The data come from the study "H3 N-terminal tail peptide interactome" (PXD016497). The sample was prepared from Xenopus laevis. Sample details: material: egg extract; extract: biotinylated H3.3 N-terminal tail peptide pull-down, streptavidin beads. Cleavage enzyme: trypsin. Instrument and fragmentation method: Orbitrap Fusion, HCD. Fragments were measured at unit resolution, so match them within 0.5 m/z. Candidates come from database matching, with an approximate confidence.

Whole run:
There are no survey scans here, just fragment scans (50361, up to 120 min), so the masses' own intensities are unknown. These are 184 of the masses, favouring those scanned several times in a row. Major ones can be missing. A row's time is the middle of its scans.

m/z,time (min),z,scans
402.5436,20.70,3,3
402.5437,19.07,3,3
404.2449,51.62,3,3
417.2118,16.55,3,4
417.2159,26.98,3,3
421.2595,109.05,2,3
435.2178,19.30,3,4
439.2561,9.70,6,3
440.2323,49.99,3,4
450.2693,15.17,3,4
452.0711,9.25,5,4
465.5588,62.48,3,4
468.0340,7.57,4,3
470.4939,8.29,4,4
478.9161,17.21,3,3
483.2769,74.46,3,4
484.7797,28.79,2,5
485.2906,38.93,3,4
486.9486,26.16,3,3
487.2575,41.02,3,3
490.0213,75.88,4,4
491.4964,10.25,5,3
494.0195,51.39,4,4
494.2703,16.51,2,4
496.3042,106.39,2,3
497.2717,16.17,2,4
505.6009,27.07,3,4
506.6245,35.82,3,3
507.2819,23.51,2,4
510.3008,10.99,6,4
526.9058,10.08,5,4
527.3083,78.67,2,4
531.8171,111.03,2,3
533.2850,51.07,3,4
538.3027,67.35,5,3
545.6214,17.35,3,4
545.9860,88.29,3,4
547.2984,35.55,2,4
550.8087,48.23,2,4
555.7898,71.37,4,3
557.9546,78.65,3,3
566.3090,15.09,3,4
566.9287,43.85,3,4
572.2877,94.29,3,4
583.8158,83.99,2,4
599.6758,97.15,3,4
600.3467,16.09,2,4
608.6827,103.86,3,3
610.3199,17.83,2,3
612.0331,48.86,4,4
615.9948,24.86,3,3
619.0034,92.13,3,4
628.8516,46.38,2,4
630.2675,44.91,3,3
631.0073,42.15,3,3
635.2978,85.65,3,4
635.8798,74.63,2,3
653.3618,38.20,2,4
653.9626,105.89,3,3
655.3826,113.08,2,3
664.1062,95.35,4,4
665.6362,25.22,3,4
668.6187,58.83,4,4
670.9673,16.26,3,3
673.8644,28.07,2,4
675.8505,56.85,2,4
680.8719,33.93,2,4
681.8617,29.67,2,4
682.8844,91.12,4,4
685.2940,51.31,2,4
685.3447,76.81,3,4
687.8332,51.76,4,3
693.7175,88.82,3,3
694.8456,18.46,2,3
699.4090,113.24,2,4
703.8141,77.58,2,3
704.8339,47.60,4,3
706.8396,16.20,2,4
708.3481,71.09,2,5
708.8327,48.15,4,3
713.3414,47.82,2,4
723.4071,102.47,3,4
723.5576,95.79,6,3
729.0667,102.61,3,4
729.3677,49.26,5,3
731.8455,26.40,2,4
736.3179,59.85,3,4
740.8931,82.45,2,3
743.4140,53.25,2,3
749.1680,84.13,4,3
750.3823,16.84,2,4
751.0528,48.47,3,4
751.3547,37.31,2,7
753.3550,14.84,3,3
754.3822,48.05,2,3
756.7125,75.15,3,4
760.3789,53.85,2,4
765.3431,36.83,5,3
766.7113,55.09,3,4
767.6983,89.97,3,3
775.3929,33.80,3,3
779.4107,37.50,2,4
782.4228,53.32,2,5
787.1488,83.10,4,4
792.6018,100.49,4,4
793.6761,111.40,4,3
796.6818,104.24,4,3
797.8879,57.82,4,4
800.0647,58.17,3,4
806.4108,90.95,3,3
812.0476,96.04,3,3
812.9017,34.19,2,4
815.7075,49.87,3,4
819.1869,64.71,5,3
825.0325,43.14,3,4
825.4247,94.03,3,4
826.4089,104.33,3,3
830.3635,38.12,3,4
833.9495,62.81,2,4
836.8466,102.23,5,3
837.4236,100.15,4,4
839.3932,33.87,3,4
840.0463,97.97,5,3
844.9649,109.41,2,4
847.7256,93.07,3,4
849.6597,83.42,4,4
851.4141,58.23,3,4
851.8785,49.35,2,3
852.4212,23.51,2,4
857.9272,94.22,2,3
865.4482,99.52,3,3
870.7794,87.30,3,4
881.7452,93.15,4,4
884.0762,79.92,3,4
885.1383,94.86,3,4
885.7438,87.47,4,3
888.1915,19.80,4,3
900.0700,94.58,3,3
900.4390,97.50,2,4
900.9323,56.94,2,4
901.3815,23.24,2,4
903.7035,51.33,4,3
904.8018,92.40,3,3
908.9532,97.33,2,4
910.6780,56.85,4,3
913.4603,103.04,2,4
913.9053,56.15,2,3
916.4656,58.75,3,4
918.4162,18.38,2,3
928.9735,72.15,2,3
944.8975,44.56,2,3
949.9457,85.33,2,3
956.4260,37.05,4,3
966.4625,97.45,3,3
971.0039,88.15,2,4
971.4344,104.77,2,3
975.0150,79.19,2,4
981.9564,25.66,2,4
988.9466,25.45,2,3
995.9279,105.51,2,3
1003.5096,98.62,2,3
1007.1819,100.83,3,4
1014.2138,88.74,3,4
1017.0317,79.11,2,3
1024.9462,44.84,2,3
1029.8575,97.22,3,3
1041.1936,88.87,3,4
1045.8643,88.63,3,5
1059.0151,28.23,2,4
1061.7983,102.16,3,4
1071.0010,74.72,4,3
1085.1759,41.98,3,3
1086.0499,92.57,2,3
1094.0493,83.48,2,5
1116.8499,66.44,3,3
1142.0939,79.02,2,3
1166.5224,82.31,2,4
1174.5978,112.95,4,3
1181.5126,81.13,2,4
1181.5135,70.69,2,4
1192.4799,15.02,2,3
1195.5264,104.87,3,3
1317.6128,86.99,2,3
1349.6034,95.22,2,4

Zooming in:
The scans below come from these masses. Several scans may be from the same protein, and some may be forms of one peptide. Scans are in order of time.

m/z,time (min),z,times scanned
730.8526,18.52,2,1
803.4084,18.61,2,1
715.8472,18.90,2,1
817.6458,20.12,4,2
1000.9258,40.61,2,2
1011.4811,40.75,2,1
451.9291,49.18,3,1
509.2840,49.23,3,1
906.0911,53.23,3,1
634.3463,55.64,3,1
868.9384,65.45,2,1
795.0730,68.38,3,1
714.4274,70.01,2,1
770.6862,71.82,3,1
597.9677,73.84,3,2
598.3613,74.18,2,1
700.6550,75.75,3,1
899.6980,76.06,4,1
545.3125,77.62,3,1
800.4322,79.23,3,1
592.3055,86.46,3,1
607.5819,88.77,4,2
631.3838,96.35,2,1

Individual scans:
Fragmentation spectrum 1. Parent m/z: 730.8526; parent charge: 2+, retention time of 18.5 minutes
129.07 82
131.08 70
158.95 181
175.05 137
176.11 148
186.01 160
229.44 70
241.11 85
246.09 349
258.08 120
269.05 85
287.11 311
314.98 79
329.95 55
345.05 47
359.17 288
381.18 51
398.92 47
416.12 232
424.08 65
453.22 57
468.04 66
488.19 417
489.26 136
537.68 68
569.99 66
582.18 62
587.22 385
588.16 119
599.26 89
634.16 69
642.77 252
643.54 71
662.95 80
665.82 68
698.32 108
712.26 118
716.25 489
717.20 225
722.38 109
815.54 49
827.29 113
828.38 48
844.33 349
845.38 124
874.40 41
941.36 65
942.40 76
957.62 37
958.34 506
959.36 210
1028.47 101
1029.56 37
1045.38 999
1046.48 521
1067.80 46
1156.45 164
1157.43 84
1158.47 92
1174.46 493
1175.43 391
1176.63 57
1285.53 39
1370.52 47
Peaks accounted for:
| m/z | ion |
|---|---|
| 175.05 | y1 +R |
| 246.09 | y2 +A |
| 359.17 | y3 +I |
| 488.19 | y4 +E |
| 587.22 | y5 +V |
| 716.25 | y6 +E |
| 844.33 | y7 +Q |
| 958.34 | y8 +N |
| 1045.38 | y9 +S |
| 1174.46 | y10 +E |
| 158.95 | b2 +TG |
| 287.11 | b3 +Q |
| 416.12 | b4 +E |
| 874.40 | b8 |
| 698.32 | y6-H2O |
| 827.29 | y7-NH3 |
| 941.36 | y8-NH3 |
| 1028.47 | y9-NH3 |
| 1156.45 | y10-H2O |
| 1285.53 | y11-NH3 |
| 642.77 | y11-H2O²⁺ |
| 269.05 | b3-H2O |
| 398.92 | b4-NH3 |
| 131.08 | a2 |
| 489.26 | y4+i |
| 588.16 | y5+i |
| 717.20 | y6+i |
| 828.38 | y7-NH3+i |
| 845.38 | y7+i |
| 959.36 | y8+i |
| 1029.56 | y9-NH3+i |
| 1046.48 | y9+i |
| 1175.43 | y10+i |
Likeliest peptide: TGQESNQEVEIAR
Match confidence: 99%
Could also be: none
Protein: cAMP-dependent protein kinase type II-alpha regulatory subunit (XELAEV_18025923mg, A0A974D396)

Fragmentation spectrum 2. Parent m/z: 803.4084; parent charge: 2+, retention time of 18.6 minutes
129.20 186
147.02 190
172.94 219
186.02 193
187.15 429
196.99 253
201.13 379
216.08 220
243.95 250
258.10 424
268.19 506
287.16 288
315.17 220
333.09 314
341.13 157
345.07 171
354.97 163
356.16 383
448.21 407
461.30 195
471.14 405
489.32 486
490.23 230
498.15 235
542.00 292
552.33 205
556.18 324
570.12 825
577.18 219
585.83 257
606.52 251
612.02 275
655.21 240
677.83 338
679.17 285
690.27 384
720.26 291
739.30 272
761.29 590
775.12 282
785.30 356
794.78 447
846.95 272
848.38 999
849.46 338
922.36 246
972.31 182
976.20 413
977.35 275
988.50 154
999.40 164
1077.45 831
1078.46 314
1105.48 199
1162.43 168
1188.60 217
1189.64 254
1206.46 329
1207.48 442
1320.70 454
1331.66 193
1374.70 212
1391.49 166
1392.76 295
Peaks accounted for:
| m/z | ion |
|---|---|
| 147.02 | y1 +K |
| 489.32 | y4 +TLQ |
| 690.27 | y6 +SN |
| 761.29 | y7 +A |
| 848.38 | y8 +S |
| 1077.45 | y10 +TQ |
| 1206.46 | y11 +E |
| 1320.70 | y12 +N |
| 1391.49 | y13 +A |
| 1331.66 | b13 |
| 196.99 | b2-H2O |
| 187.15 | a2 |
| 258.10 | a3 |
| 794.78 | p-H2O²⁺ |
| 849.46 | y8+i |
| 1078.46 | y10+i |
Likeliest peptide: LTANETQSASNTLQK
Match confidence: 99%
Could also be: none
Protein: non-specific serine/threonine protein kinase (map4k4.L, A0A1L8HGQ6)

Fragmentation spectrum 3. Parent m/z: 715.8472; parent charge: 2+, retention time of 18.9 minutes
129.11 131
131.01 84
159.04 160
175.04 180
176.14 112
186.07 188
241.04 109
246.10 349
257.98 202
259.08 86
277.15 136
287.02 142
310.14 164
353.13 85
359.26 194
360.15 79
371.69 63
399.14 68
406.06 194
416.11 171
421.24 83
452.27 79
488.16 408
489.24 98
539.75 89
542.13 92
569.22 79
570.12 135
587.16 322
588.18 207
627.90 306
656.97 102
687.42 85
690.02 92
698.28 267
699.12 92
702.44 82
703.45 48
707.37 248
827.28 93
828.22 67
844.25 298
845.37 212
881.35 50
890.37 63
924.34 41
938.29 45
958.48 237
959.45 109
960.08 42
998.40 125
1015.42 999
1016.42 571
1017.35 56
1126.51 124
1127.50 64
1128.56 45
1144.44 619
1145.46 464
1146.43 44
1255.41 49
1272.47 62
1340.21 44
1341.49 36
Peaks accounted for:
| m/z | ion |
|---|---|
| 175.04 | y1 +R |
| 246.10 | y2 +A |
| 359.26 | y3 +I |
| 488.16 | y4 +E |
| 958.48 | y8 |
| 1015.42 | y9 +G |
| 1144.44 | y10 +E |
| 1272.47 | y11 +Q |
| 159.04 | b2 +TG |
| 287.02 | b3 +Q |
| 416.11 | b4 +E |
| 587.16 | b6 +GN |
| 844.25 | b8 +QE |
| 998.40 | y9-NH3 |
| 1126.51 | y10-H2O |
| 1255.41 | y11-NH3 |
| 627.90 | y11-H2O²⁺ |
| 399.14 | b4-NH3 |
| 570.12 | b6-NH3 |
| 827.28 | b8-NH3 |
| 131.01 | a2 |
| 698.28 | y6-H2O or b7-NH3 |
| 489.24 | y4+i |
| 959.45 | y8+i |
| 1016.42 | y9+i |
| 1145.46 | y10+i |
Likeliest peptide: TGQEGNQEVEIAR
Match confidence: 99%
Could also be: none
Protein: a variant or close relative of cAMP-dependent protein kinase type II-alpha regulatory subunit (XELAEV_18025923mg, A0A974D396)

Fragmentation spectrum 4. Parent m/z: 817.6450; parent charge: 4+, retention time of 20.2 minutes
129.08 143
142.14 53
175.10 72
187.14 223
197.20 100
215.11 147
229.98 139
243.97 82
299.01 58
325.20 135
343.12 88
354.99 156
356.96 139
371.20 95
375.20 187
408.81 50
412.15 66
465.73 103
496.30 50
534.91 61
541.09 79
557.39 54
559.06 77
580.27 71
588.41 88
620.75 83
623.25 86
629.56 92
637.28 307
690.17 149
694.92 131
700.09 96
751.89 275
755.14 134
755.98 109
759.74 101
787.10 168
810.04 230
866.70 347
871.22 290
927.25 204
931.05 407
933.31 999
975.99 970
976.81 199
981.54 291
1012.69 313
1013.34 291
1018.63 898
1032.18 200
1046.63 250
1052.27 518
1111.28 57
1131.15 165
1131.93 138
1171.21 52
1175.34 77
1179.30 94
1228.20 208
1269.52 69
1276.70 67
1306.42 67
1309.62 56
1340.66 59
Peaks accounted for:
| m/z | ion |
|---|---|
| 175.10 | y1 +R |
| 375.20 | y3 +IS |
| 637.28 | y12²⁺ |
| 694.92 | y13²⁺ +D |
| 751.89 | y14²⁺ +N |
| 866.70 | y16²⁺ +DD |
| 931.05 | y17²⁺ +Q |
| 981.54 | y18²⁺ +T |
| 1131.15 | y21²⁺ +PTT |
| 1228.20 | y23²⁺ +PP |
| 871.22 | y24³⁺ +R |
| 933.31 | y26³⁺ +GE |
| 975.99 | y27³⁺ +Q |
| 1018.63 | y28³⁺ +Q |
| 1052.27 | y29³⁺ +T |
| 215.11 | b2 +IT |
| 343.12 | b3 +Q |
| 1175.34 | b22²⁺ |
| 1012.69 | y28-H2O³⁺ |
| 197.20 | b2-H2O |
| 325.20 | b3-H2O |
| 187.14 | a2 |
| 1032.18 | y19²⁺ or b29³⁺ |
Likeliest peptide: ITQQGERPPPTTTQDDNDIQGGRGQSDISR
Match confidence: 99%
Could also be: none
Protein: Vasodilator-stimulated phosphoprotein (vasp.L, Q6GQB0)

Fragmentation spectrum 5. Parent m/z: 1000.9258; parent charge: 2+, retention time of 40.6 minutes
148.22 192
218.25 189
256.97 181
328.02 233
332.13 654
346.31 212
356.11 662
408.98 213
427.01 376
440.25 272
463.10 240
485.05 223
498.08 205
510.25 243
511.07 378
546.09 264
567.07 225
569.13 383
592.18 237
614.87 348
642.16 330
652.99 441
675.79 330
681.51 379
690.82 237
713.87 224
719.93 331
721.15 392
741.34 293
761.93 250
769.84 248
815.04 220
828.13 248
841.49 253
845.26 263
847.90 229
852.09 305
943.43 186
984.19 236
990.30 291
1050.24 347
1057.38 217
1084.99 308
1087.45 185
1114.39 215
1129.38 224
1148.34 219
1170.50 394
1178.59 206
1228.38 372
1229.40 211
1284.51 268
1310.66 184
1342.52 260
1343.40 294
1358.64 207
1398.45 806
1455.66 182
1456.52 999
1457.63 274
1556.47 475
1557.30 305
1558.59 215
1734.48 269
Peaks accounted for:
| m/z | ion |
|---|---|
| 332.13 | y3 +NAK |
| 463.10 | y4 +M |
| 592.18 | y5 +E |
| 721.15 | y6 +E |
| 852.09 | y7 +M |
| 1170.50 | y11 |
| 1284.51 | y13 +GG |
| 1398.45 | y15 +GG |
| 1455.66 | y16 +G |
| 1556.47 | y17 +T |
| 546.09 | b7 |
| 690.82 | y15-H2O²⁺ |
| 356.11 | b5-H2O |
| 427.01 | b6-H2O |
| 642.16 | b9-H2O |
| 984.19 | b15-H2O |
| 1557.30 | y17+i |
Likeliest peptide: TSGGAATGGGGGGGGFMEEMNAK
Match confidence: 99%
Could also be: none
Protein: Vasodilator-stimulated phosphoprotein (vasp.L, Q6GQB0)

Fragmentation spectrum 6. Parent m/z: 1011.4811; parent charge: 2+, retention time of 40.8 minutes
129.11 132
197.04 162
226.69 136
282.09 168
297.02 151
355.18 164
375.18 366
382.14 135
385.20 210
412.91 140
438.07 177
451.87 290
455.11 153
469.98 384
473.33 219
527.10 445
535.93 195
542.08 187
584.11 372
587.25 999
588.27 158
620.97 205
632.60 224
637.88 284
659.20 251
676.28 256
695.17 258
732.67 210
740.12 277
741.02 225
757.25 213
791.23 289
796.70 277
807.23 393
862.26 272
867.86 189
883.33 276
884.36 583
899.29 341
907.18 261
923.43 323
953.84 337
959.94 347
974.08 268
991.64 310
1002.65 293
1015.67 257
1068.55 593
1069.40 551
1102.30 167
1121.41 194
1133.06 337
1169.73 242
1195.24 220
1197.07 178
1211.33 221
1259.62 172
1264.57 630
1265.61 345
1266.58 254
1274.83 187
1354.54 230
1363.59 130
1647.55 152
Peaks accounted for:
| m/z | ion |
|---|---|
| 375.18 | y3 +ISR |
| 587.25 | y5 +PD |
| 883.33 | y8 +PAK |
| 1068.55 | y11 +GGA |
| 1264.57 | y13 +PV |
| 676.28 | y14²⁺ +S |
| 469.98 | b5 |
| 527.10 | b6 +G |
| 584.11 | b7 +G |
| 1647.55 | b19 |
| 740.12 | b9-H2O |
| 1121.41 | b14-H2O |
| 1002.65 | p-H2O²⁺ |
| 588.27 | y5+i |
| 1265.61 | y13+i |
Likeliest peptide: (-17.03)-QDDAGGGSSPVGGAPAKPDISR
Match confidence: 99%
Could also be: none
Protein: Vasodilator-stimulated phosphoprotein (vasp.L, Q6GQB0)

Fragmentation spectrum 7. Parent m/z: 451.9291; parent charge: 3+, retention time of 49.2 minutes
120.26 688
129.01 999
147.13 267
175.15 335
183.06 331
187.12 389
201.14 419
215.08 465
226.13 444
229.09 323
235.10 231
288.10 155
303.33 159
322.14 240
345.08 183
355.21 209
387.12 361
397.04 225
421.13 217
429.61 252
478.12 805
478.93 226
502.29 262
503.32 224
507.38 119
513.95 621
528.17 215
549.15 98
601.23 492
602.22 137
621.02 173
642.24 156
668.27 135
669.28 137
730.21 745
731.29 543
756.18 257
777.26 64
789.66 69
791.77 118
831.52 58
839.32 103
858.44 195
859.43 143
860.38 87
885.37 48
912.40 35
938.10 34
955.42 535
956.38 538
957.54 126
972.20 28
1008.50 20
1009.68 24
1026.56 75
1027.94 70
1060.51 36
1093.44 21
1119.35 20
Peaks accounted for:
| m/z | ion |
|---|---|
| 175.15 | y1 +R |
| 288.10 | y2 +L |
| 387.12 | y3 +V |
| 502.29 | y4 +D |
| 601.23 | y5 +V |
| 730.21 | y6 +E |
| 858.44 | y7 +K |
| 429.61 | y7²⁺ |
| 955.42 | y8 +P |
| 478.12 | y8²⁺ |
| 1026.56 | y9 +A |
| 513.95 | y9²⁺ |
| 621.02 | y11²⁺ +DV |
| 229.09 | b2 +ID |
| 1008.50 | y9-H2O |
| 201.14 | a2 |
| 602.22 | y5+i |
Likeliest peptide: IDVAPKEVDVLR
Match confidence: 99%
Could also be: none
Protein: separase (espl1.S, A0A1L8HA79)

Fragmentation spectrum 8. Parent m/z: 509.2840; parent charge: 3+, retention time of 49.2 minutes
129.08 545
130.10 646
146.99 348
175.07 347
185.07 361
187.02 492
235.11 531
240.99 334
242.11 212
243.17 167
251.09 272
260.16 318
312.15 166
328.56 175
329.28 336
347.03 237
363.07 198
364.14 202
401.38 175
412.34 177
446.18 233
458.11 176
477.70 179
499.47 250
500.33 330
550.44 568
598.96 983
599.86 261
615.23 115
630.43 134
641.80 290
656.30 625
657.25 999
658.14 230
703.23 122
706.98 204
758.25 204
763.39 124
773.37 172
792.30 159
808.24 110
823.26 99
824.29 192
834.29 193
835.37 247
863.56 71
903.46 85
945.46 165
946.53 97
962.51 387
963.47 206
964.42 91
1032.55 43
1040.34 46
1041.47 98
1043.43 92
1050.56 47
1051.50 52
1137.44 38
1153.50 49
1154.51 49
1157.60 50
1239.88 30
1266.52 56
Peaks accounted for:
| m/z | ion |
|---|---|
| 146.99 | y1 +K |
| 260.16 | y2 +L |
| 251.09 | y4²⁺ +QI |
| 834.29 | y7 +AYV |
| 962.51 | y8 +Q |
| 550.44 | y9²⁺ +H |
| 598.96 | y10²⁺ +P |
| 656.30 | y11²⁺ +D |
| 706.98 | y12²⁺ +T |
| 347.03 | b6²⁺ |
| 1153.50 | b10 |
| 1266.52 | b11 +I |
| 129.08 | y1-H2O |
| 945.46 | y8-NH3 |
| 312.15 | b3-H2O |
| 187.02 | a2 |
| 763.39 | y6 or b7 |
| 946.53 | y8-NH3+i |
| 963.47 | y8+i |
Likeliest peptide: LTDPHQAYVQILK
Match confidence: 99%
Could also be: none
Protein: Origin recognition complex subunit 1 (orc1.L, P70049)

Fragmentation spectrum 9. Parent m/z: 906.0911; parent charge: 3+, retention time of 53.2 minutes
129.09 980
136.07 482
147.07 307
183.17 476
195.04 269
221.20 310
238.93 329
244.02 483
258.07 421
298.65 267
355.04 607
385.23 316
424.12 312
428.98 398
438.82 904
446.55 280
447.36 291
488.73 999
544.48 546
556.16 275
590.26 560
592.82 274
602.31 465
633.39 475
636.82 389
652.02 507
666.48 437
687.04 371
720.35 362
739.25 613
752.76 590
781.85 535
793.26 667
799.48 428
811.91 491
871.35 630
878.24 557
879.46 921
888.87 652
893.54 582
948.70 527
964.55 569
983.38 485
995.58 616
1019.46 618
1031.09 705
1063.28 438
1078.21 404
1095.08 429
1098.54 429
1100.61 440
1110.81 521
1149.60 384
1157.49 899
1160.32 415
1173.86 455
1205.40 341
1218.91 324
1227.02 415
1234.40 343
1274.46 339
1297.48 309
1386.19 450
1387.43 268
Peaks accounted for:
| m/z | ion |
|---|---|
| 1098.54 | y9 |
| 871.35 | y15²⁺ |
| 385.23 | b3 +RVE |
| 438.82 | b7²⁺ |
| 602.31 | b10²⁺ +VID |
| 666.48 | b11²⁺ +Q |
| 752.76 | b13²⁺ +GD |
| 1157.49 | b20²⁺ |
| 129.09 | a1 |
| 739.25 | b6 or b19³⁺ |
| 136.07 | immonium Y |
Likeliest peptide: RVEPQEHVIDQGDDGDNFYVIDR
Match confidence: 95%
Could also be: none
Protein: cAMP-dependent protein kinase type II-alpha regulatory subunit (XELAEV_18025923mg, A0A974D396)

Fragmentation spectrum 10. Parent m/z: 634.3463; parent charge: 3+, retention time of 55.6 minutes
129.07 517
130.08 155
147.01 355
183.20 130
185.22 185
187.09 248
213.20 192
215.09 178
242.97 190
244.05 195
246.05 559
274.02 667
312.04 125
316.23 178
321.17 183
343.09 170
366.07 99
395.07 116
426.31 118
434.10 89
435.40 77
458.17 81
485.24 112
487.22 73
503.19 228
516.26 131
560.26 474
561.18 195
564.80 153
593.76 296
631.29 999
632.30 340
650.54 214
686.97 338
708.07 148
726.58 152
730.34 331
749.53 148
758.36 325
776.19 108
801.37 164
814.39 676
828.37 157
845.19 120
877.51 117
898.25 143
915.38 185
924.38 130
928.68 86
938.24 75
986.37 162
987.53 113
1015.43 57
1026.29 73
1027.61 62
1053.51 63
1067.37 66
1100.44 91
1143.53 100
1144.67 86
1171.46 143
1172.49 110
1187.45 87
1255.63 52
Peaks accounted for:
| m/z | ion |
|---|---|
| 147.01 | y1 +K |
| 503.19 | y4 +SLR |
| 560.26 | y5 +G |
| 631.29 | y6 +A |
| 316.23 | y6²⁺ |
| 730.34 | y7 +V |
| 801.37 | y8 +A |
| 915.38 | y9 +N |
| 458.17 | y9²⁺ |
| 1143.53 | y11 +DI |
| 814.39 | y15²⁺ |
| 274.02 | b2 +SW |
| 986.37 | b8 |
| 1100.44 | b9 +N |
| 1171.46 | b10 +A |
| 129.07 | y1-H2O |
| 246.05 | a2 |
| 758.36 | b6 or y14²⁺ |
| 561.18 | y5+i |
| 632.30 | y6+i |
| 987.53 | b8+i |
| 1144.67 | y11+i |
| 1172.49 | b10+i |
Likeliest peptide: SWINEKDINAVAGSLRK
Match confidence: 99%
Could also be: none
Protein: eIF5-mimic protein 2 (bzw1, Q8AVM7)

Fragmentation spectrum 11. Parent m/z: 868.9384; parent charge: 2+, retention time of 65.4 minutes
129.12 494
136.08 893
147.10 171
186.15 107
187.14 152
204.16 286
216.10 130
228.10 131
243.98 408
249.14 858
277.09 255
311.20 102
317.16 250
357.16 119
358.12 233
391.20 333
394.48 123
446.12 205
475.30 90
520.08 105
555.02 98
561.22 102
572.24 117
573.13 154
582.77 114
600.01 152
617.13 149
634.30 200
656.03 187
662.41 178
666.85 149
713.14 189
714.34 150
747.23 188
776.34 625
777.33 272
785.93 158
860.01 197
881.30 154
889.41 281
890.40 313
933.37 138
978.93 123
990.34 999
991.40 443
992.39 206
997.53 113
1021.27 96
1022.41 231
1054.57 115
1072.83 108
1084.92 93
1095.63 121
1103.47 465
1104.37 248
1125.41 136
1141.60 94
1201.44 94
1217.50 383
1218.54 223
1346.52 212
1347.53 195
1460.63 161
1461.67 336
Peaks accounted for:
| m/z | ion |
|---|---|
| 147.10 | y1 +K |
| 204.16 | y2 +G |
| 317.16 | y3 +L |
| 446.12 | y4 +E |
| 561.22 | y5 +D |
| 662.41 | y6 +T |
| 776.34 | y7 +N |
| 889.41 | y8 +I |
| 990.34 | y9 +T |
| 1103.47 | y10 +L |
| 1217.50 | y11 +N |
| 1346.52 | y12 +E |
| 1460.63 | y13 +N |
| 277.09 | b2 +YI |
| 391.20 | b3 +N |
| 520.08 | b4 +E |
| 634.30 | b5 +N |
| 747.23 | b6 +L |
| 129.12 | y1-H2O |
| 186.15 | y2-H2O |
| 187.14 | y2-NH3 |
| 617.13 | b5-NH3 |
| 249.14 | a2 |
| 860.01 | p-H2O²⁺ |
| 777.33 | y7+i |
| 991.40 | y9+i |
| 1104.37 | y10+i |
| 1218.54 | y11+i |
| 1347.53 | y12+i |
Likeliest peptide: YINENLTINTDELGK
Match confidence: 99%
Could also be: none
Protein: T-complex protein 1 subunit alpha (tcp1.S, Q6NTQ5)

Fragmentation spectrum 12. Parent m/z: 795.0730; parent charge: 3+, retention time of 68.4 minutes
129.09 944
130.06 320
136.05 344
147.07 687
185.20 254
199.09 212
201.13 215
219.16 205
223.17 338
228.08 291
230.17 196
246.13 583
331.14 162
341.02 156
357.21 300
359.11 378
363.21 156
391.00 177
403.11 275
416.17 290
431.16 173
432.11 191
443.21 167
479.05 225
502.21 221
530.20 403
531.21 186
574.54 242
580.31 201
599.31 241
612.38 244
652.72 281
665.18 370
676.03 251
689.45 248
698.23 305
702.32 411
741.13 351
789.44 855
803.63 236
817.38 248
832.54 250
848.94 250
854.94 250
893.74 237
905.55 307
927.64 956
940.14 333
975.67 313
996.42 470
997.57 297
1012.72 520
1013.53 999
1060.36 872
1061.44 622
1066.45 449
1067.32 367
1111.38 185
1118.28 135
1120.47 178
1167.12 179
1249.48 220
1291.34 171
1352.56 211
Peaks accounted for:
| m/z | ion |
|---|---|
| 147.07 | y1 +K |
| 246.13 | y2 +V |
| 359.11 | y3 +I |
| 416.17 | y4 +G |
| 803.63 | y15²⁺ |
| 927.64 | y17²⁺ +TF |
| 996.42 | y18²⁺ +H |
| 1120.47 | y20²⁺ +TF |
| 530.20 | b5 |
| 741.13 | b13²⁺ |
| 848.94 | b15²⁺ +SE |
| 905.55 | b16²⁺ +I |
| 1012.72 | b19²⁺ +SAG |
| 129.09 | y1-H2O |
| 940.14 | b17-H2O²⁺ |
| 975.67 | b18-H2O²⁺ |
| 502.21 | a5 |
| 228.08 | b3-H2O or y2-H2O |
| 531.21 | b5+i |
Likeliest peptide: SGTFHTFNDRVFASEISAGIVK
Match confidence: 99%
Could also be: none
Protein: Leucine--tRNA ligase, cytoplasmic (lars1.L, Q6AX83)

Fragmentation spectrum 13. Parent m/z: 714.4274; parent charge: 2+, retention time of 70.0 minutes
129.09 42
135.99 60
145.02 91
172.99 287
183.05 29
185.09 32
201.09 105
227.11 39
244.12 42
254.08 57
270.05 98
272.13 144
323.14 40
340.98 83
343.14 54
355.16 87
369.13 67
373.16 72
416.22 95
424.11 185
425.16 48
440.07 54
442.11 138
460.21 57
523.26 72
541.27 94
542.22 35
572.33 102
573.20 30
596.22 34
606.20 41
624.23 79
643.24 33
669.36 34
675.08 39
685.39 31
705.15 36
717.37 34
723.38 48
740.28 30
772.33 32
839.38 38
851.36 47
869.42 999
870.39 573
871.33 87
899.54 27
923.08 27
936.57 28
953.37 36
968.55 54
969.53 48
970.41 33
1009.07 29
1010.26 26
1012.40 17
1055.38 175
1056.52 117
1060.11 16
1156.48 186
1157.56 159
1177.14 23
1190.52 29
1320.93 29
Peaks accounted for:
| m/z | ion |
|---|---|
| 416.22 | y4 |
| 572.33 | y6 +GV |
| 685.39 | y7 +I |
| 343.14 | y7²⁺ |
| 772.33 | y8 +S |
| 869.42 | y9 +P |
| 968.55 | y10 +V |
| 1055.38 | y11 +S |
| 1156.48 | y12 +T |
| 172.99 | b2 +TA |
| 272.13 | b3 +V |
| 373.16 | b4 +T |
| 460.21 | b5 +S |
| 1012.40 | b11 |
| 129.09 | y1-H2O |
| 254.08 | b3-H2O |
| 355.16 | b4-H2O |
| 442.11 | b5-H2O |
| 541.27 | b6-H2O |
| 145.02 | a2 |
| 244.12 | a3 |
| 573.20 | y6+i |
| 870.39 | y9+i |
| 1056.52 | y11+i |
| 1157.56 | y12+i |
Likeliest peptide: TAVTSVPSIGVGIVK
Match confidence: 99%
Could also be: none
Protein: Transmembrane protein 263-A (tmem263-a, Q640X6) (or a close relative)

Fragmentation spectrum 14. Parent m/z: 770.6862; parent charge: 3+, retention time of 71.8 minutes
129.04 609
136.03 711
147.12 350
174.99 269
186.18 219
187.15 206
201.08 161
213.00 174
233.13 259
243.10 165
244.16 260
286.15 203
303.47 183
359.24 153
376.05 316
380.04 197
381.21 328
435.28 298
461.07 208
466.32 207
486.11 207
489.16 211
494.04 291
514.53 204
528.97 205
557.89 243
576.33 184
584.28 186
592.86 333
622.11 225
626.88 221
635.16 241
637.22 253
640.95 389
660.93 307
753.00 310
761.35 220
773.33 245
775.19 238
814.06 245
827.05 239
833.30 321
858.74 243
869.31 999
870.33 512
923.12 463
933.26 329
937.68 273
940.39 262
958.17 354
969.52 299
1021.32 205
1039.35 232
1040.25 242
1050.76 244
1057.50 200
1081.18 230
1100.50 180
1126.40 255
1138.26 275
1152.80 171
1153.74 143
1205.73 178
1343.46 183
Peaks accounted for:
| m/z | ion |
|---|---|
| 147.12 | y1 +K |
| 381.21 | y3 +FS |
| 494.04 | y4 +I |
| 869.31 | y7 +PDY |
| 435.28 | y7²⁺ |
| 1039.35 | y9 +AV |
| 1126.40 | y10 +S |
| 933.26 | y16²⁺ |
| 1021.32 | b9 |
| 592.86 | b10²⁺ +Y |
| 129.04 | y1-H2O |
| 174.99 | a2 |
| 136.03 | immonium Y |
| 870.33 | y7+i |
Likeliest peptide: AMKDNEMSNYSAVPDYIFSK
Match confidence: 90%
Could also be: none
Protein: Sulfotransferase (LOC432283, Q6INL4)

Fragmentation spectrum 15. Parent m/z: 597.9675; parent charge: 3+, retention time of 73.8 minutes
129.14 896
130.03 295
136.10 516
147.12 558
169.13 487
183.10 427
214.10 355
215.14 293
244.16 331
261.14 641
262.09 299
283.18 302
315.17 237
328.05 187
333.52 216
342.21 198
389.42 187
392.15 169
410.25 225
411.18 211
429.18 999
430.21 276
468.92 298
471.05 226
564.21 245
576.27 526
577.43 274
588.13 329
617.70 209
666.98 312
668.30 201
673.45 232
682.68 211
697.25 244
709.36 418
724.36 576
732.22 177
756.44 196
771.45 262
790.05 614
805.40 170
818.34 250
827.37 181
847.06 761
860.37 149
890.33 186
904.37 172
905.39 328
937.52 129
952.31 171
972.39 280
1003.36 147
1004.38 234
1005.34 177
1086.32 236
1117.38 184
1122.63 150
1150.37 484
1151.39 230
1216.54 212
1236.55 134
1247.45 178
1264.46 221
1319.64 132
Peaks accounted for:
| m/z | ion |
|---|---|
| 147.12 | y1 +K |
| 261.14 | y2 +N |
| 429.18 | y4 +PA |
| 576.27 | y5 +F |
| 818.34 | y7 +EL |
| 666.98 | y11²⁺ |
| 724.36 | y12²⁺ +D |
| 790.05 | y13²⁺ +M |
| 847.06 | y14²⁺ +N |
| 214.10 | b2 +VN |
| 1216.54 | b10 |
| 682.68 | b11²⁺ +F |
| 129.14 | y1-H2O |
| 244.16 | y2-NH3 |
| 315.17 | y3-NH3 |
| 328.05 | b3-NH3 |
| 673.45 | b11-H2O²⁺ |
| 430.21 | y4+i |
Likeliest peptide: VNMDNRLMELFPANK
Match confidence: 99%
Could also be: none
Protein: eIF5-mimic protein 2 (bzw1, Q8AVM7)

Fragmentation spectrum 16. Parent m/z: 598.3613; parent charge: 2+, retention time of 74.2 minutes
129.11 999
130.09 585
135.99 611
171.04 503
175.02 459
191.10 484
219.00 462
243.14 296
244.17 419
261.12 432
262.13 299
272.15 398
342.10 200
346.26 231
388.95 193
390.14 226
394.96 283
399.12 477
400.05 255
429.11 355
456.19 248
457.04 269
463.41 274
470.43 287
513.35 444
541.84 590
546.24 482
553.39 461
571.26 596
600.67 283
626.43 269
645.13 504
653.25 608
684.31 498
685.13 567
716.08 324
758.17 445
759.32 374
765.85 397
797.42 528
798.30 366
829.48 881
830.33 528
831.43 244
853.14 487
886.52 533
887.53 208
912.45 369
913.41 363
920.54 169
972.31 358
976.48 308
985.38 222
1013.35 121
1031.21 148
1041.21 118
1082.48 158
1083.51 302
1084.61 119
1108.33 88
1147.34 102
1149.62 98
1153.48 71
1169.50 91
Peaks accounted for:
| m/z | ion |
|---|---|
| 175.02 | y1 +R |
| 272.15 | y2 +P |
| 571.26 | y5 +NGK |
| 684.31 | y6 +L |
| 797.42 | y7 +L |
| 912.45 | y8 +D |
| 513.35 | y9²⁺ +L |
| 1082.48 | y10 +G |
| 541.84 | y10²⁺ |
| 171.04 | b2 +IG |
| 399.12 | b4 +LD |
| 457.04 | y4 or y8²⁺ |
Likeliest peptide: IGLDLLNGKPR
Match confidence: 99%
Could also be: none
Protein: T-complex protein 1 subunit alpha (tcp1.S, Q6NTQ5)

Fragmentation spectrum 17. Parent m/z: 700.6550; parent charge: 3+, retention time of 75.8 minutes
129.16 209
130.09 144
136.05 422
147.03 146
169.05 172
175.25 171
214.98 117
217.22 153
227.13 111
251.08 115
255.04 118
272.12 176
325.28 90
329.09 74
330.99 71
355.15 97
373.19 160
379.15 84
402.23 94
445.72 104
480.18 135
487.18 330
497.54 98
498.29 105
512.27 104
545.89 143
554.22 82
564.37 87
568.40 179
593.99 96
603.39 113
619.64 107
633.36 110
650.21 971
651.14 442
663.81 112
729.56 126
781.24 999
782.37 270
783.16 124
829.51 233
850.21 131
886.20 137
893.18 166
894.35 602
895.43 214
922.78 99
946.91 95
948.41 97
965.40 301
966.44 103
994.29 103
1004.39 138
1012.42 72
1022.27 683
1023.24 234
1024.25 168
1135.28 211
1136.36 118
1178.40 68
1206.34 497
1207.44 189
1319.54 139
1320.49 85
Peaks accounted for:
| m/z | ion |
|---|---|
| 272.12 | y2 +PR |
| 373.19 | y3 +T |
| 487.18 | y4 +N |
| 650.21 | y5 +Y |
| 781.24 | y6 +M |
| 894.35 | y7 +L |
| 965.40 | y8 +A |
| 893.18 | b8 |
| 1022.27 | b9 +E |
| 1135.28 | b10 +L |
| 568.40 | b10²⁺ |
| 1206.34 | b11 +A |
| 1319.54 | b12 +L |
| 255.04 | y2-NH3 |
| 355.15 | y3-H2O |
| 251.08 | a2 |
| 1178.40 | a11 |
| 136.05 | immonium Y |
| 651.14 | y5+i |
| 782.37 | y6+i |
| 895.43 | y7+i |
| 966.44 | y8+i |
| 1023.24 | b9+i |
| 1136.36 | b10+i |
| 1320.49 | b12+i |
Likeliest peptide: YDEHGSFGELALMYNTPR
Match confidence: 99%
Could also be: none
Protein: cAMP-dependent protein kinase type II-alpha regulatory subunit (XELAEV_18025923mg, A0A974D396)

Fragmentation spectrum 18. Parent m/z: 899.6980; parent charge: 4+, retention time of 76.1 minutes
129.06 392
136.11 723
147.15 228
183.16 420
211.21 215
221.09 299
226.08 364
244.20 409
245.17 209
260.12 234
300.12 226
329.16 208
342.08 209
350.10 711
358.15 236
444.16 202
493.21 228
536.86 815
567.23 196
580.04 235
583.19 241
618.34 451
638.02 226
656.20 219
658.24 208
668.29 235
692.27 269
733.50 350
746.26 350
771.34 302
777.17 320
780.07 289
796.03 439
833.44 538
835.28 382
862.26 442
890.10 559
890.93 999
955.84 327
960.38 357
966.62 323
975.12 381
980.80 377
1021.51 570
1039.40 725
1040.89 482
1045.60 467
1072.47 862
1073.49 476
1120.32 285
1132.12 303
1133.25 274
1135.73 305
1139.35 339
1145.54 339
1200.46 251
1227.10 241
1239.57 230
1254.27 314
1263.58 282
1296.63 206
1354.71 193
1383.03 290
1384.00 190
Peaks accounted for:
| m/z | ion |
|---|---|
| 147.15 | y1 +K |
| 260.12 | y2 +I |
| 733.50 | y7 |
| 862.26 | y8 +E |
| 1072.47 | y10 +PL |
| 536.86 | y10²⁺ |
| 618.34 | y11²⁺ +Y |
| 1021.51 | y27³⁺ |
| 221.09 | b2 +YG |
| 350.10 | b3 +E |
| 890.10 | b16²⁺ |
| 129.06 | y1-H2O |
| 658.24 | y6-H2O |
| 833.44 | b8 or b15²⁺ |
| 136.11 | immonium Y |
| 1073.49 | y10+i |
Likeliest peptide: YGEIAANNHLEDHNSLPKPLFYPLEGDTAEIK
Match confidence: 90%
Could also be: none
Protein: Origin recognition complex subunit 1 (orc1.L, P70049)

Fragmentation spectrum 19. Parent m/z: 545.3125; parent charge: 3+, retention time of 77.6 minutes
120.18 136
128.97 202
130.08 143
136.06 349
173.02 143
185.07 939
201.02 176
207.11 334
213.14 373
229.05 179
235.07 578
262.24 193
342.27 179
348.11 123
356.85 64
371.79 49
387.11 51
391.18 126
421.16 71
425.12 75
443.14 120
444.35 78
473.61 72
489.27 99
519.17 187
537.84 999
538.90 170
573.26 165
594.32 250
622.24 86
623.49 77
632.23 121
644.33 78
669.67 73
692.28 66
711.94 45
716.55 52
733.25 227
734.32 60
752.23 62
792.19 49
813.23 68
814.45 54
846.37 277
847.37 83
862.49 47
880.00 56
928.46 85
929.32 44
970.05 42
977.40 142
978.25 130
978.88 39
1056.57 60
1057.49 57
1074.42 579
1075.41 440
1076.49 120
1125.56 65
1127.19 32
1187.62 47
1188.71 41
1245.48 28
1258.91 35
Peaks accounted for:
| m/z | ion |
|---|---|
| 262.24 | y2 +DK |
| 391.18 | y3 +E |
| 519.17 | y4 +K |
| 632.23 | y5 +I |
| 733.25 | y6 +T |
| 846.37 | y7 +L |
| 977.40 | y8 +M |
| 489.27 | y8²⁺ |
| 1074.42 | y9 +P |
| 537.84 | y9²⁺ |
| 1187.62 | y10 +L |
| 594.32 | y10²⁺ |
| 213.14 | b2 +VI |
| 622.24 | b11²⁺ |
| 128.97 | y1-H2O |
| 1056.57 | y9-H2O |
| 185.07 | a2 |
| 348.11 | a3 |
| 136.06 | immonium Y |
| 734.32 | y6+i |
| 847.37 | y7+i |
| 1075.41 | y9+i |
| 1188.71 | y10+i |
Likeliest peptide: VIYALPMLTIKEDK
Match confidence: 99%
Could also be: none
Protein: Leucine--tRNA ligase, cytoplasmic (lars1.L, Q6AX83)

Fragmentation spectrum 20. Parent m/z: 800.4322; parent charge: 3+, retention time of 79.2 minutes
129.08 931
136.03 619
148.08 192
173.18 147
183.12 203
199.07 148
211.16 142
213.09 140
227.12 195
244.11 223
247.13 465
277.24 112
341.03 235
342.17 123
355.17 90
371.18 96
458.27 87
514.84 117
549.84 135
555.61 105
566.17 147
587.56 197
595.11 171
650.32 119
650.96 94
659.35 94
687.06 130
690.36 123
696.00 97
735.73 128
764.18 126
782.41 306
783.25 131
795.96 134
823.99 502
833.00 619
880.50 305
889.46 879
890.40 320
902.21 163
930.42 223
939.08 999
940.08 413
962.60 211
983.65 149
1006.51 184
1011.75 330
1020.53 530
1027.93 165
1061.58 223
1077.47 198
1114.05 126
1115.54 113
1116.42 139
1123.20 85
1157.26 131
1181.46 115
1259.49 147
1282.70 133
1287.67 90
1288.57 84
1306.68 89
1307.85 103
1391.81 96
Peaks accounted for:
| m/z | ion |
|---|---|
| 148.08 | y1 +E |
| 247.13 | y2 +V |
| 183.12 | b3²⁺ +KVH |
| 650.32 | b6 +VAD |
| 1391.81 | b13 |
| 782.41 | b15²⁺ +GD |
| 833.00 | b16²⁺ +T |
| 889.46 | b17²⁺ +L |
| 939.08 | b18²⁺ +V |
| 1020.53 | b19²⁺ +Y |
| 211.16 | b2-NH3 |
| 823.99 | b16-H2O²⁺ |
| 880.50 | b17-H2O²⁺ |
| 1011.75 | b19-H2O²⁺ |
| 1077.47 | b20²⁺ or y20-H2O²⁺ |
| 136.03 | immonium Y |
Likeliest peptide: KVHVADNGLKTDIGDTLVYIVE
Match confidence: 99%
Could also be: none
Protein: Leucine--tRNA ligase, cytoplasmic (lars1.L, Q6AX83)

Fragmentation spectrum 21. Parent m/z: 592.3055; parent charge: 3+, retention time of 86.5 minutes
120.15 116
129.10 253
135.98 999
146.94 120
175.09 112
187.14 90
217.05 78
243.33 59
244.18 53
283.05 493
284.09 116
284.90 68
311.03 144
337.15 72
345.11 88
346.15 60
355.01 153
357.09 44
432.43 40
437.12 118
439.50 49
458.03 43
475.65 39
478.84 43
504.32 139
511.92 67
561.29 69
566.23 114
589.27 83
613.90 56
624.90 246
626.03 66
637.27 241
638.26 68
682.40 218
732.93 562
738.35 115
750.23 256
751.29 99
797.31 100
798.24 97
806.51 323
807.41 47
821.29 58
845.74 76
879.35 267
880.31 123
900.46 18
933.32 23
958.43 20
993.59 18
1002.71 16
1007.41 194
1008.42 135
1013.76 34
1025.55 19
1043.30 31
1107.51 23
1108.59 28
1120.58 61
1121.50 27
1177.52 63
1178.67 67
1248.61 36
Peaks accounted for:
| m/z | ion |
|---|---|
| 175.09 | y1 +R |
| 437.12 | y3 +YV |
| 566.23 | y4 +E |
| 637.27 | y5 +A |
| 879.35 | y7 +EL |
| 1007.41 | y8 +K |
| 1120.58 | y9 +L |
| 1177.52 | y10 +G |
| 589.27 | y10²⁺ |
| 1248.61 | y11 +A |
| 624.90 | y11²⁺ |
| 682.40 | y12²⁺ +D |
| 732.93 | y13²⁺ +T |
| 806.51 | y14²⁺ +F |
| 311.03 | b2 +YF |
| 1025.55 | b9 |
| 797.31 | y14-H2O²⁺ |
| 283.05 | a2 |
| 504.32 | y8²⁺ or b9-H2O²⁺ |
| 750.23 | y6 or b7-H2O |
| 120.15 | immonium F |
| 135.98 | immonium Y |
| 638.26 | y5+i |
| 880.31 | y7+i |
| 1008.42 | y8+i |
Likeliest peptide: YFTDAGLKELAEYVR
Match confidence: 99%
Could also be: none
Protein: a variant or close relative of eIF5-mimic protein 2 (bzw1, Q8AVM7)

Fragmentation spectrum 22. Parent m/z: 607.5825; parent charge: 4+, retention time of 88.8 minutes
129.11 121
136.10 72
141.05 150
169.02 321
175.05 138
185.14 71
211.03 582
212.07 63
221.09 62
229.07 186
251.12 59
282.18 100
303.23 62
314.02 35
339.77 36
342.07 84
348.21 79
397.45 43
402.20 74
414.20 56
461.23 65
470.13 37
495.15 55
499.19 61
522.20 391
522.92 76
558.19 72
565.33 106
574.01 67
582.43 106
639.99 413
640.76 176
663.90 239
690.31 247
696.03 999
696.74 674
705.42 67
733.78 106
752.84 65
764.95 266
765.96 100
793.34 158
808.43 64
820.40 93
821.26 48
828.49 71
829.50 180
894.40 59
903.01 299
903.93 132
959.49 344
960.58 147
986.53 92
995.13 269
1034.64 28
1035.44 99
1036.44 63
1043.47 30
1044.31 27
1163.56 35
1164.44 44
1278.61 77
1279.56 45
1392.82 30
Peaks accounted for:
| m/z | ion |
|---|---|
| 175.05 | y1 +R |
| 303.23 | y2 +K |
| 402.20 | y3 +V |
| 565.33 | y4 +Y |
| 339.77 | y5²⁺ +L |
| 793.34 | y6 +D |
| 397.45 | y6²⁺ |
| 461.23 | y7²⁺ +Q |
| 1035.44 | y8 +N |
| 1163.56 | y9 +K |
| 582.43 | y9²⁺ |
| 1278.61 | y10 +D |
| 639.99 | y10²⁺ |
| 764.95 | y12²⁺ +HI |
| 829.50 | y13²⁺ +E |
| 903.01 | y14²⁺ +F |
| 959.49 | y15²⁺ +L |
| 995.13 | y16²⁺ +A |
| 663.90 | y16³⁺ |
| 1043.47 | y17²⁺ +P |
| 733.78 | y18³⁺ +L |
| 229.07 | b2 +(+42.01)-SV |
| 342.07 | b3 +L |
| 1392.82 | b12 |
| 820.40 | y13-H2O²⁺ |
| 1034.64 | y17-H2O²⁺ |
| 211.03 | b2-H2O |
| 314.02 | a3 |
| 696.03 | y17³⁺ or y11²⁺ |
| 136.10 | immonium Y |
| 1279.56 | y10+i |
Likeliest peptide: (+42.01)-SVLPALFEHIDKNQDLYVKR
Match confidence: 99%
Could also be: none
Protein: a variant or close relative of Cytosolic non-specific dipeptidase (cndp2.L, Q6DJK5)

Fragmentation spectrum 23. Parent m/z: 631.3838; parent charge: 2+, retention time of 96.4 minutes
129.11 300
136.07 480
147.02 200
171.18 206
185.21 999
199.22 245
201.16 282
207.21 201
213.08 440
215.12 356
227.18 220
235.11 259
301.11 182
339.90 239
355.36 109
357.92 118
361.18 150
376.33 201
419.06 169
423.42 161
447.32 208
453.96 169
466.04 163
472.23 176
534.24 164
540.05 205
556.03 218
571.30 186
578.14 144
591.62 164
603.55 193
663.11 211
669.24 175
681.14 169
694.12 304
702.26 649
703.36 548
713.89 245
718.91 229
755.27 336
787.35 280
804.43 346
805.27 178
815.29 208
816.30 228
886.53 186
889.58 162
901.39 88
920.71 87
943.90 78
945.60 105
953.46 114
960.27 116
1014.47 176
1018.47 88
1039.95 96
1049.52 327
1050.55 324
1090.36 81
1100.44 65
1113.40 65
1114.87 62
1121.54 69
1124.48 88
Against scan 19, this peptide measures about 372.16 Da lighter. The peaks in common include scan 19's b2. Moved by the same mass: that scan's y4 to 147.02 (y1 here), y6 to 361.18 (y3 here), y9 to 702.26 (y6 here), y10 to 815.29 (y7 here).
Peaks accounted for:
| m/z | ion |
|---|---|
| 147.02 | y1 +K |
| 361.18 | y3 +TI |
| 702.26 | y6 +PML |
| 815.29 | y7 +L |
| 886.53 | y8 +A |
| 1049.52 | y9 +Y |
| 213.08 | b2 +VI |
| 376.33 | b3 +Y |
| 447.32 | b4 +A |
| 901.39 | b8 |
| 129.11 | y1-H2O |
| 185.21 | a2 |
| 419.06 | a4 |
| 136.07 | immonium Y |
Likeliest peptide: VIYALPMLTIK
Match confidence: 99%
Could also be: none
Protein: Leucine--tRNA ligase, cytoplasmic (lars1.L, Q6AX83)

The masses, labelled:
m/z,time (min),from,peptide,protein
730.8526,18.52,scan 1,TGQESNQEVEIAR,cAMP-dependent protein kinase type II-alpha regulatory subunit (A0A974D396)
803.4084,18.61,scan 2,LTANETQSASNTLQK,map4k4.L
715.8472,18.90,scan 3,TGQEGNQEVEIAR,a variant or close relative of cAMP-dependent protein kinase type II-alpha regulatory subunit (A0A974D396)
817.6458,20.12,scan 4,ITQQGERPPPTTTQDDNDIQGGRGQSDISR,vasp.L
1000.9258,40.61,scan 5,TSGGAATGGGGGGGGFMEEMNAK,vasp.L
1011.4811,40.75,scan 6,(-17.03)-QDDAGGGSSPVGGAPAKPDISR,vasp.L
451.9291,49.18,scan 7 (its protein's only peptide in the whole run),IDVAPKEVDVLR,espl1.S (rests on one peptide)
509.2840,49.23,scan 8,LTDPHQAYVQILK,orc1.L
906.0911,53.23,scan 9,RVEPQEHVIDQGDDGDNFYVIDR,cAMP-dependent protein kinase type II-alpha regulatory subunit (A0A974D396)
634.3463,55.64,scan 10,SWINEKDINAVAGSLRK,bzw1
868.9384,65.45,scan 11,YINENLTINTDELGK,tcp1.S
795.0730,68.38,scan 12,SGTFHTFNDRVFASEISAGIVK,lars1.L
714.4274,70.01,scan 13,TAVTSVPSIGVGIVK,tmem263-a (or a close relative)
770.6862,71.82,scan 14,AMKDNEMSNYSAVPDYIFSK,Sulfotransferase (Q6INL4)
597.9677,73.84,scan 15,VNMDNRLMELFPANK,bzw1
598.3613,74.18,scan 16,IGLDLLNGKPR,tcp1.S
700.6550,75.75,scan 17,YDEHGSFGELALMYNTPR,cAMP-dependent protein kinase type II-alpha regulatory subunit (A0A974D396)
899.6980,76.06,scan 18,YGEIAANNHLEDHNSLPKPLFYPLEGDTAEIK,orc1.L
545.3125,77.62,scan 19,VIYALPMLTIKEDK,lars1.L
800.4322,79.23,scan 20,KVHVADNGLKTDIGDTLVYIVE,lars1.L
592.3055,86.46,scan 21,YFTDAGLKELAEYVR,a variant or close relative of bzw1
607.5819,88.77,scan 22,(+42.01)-SVLPALFEHIDKNQDLYVKR,a variant or close relative of cndp2.L
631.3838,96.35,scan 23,VIYALPMLTIK,lars1.L

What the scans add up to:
- Scans 1, 3, 9 and 17: 4 peptides of cAMP-dependent protein kinase type II-alpha regulatory subunit (XELAEV_18025923mg, A0A974D396) or of its close relatives.
- Scans 4, 5 and 6: 3 peptides of Vasodilator-stimulated phosphoprotein (vasp.L, Q6GQB0). These scans cover residues 238-282 and 289-318 of its 386 residues.
- Scans 8 and 18: 2 peptides of Origin recognition complex subunit 1 (orc1.L, P70049). These scans cover residues 175-206 and 599-611 of its 886 residues.
- Scans 10, 15 and 21: 3 peptides of eIF5-mimic protein 2 (bzw1, Q8AVM7) or of its close relatives.
- Scans 11 and 16: 2 peptides of T-complex protein 1 subunit alpha (tcp1.S, Q6NTQ5). These scans cover residues 131-145 and 486-496 of its 555 residues.
- Scans 12, 19, 20 and 23: 4 peptides of Leucine--tRNA ligase, cytoplasmic (lars1.L, Q6AX83). These scans cover residues 373-386, 788-809 and 1157-1178 of its 1178 residues.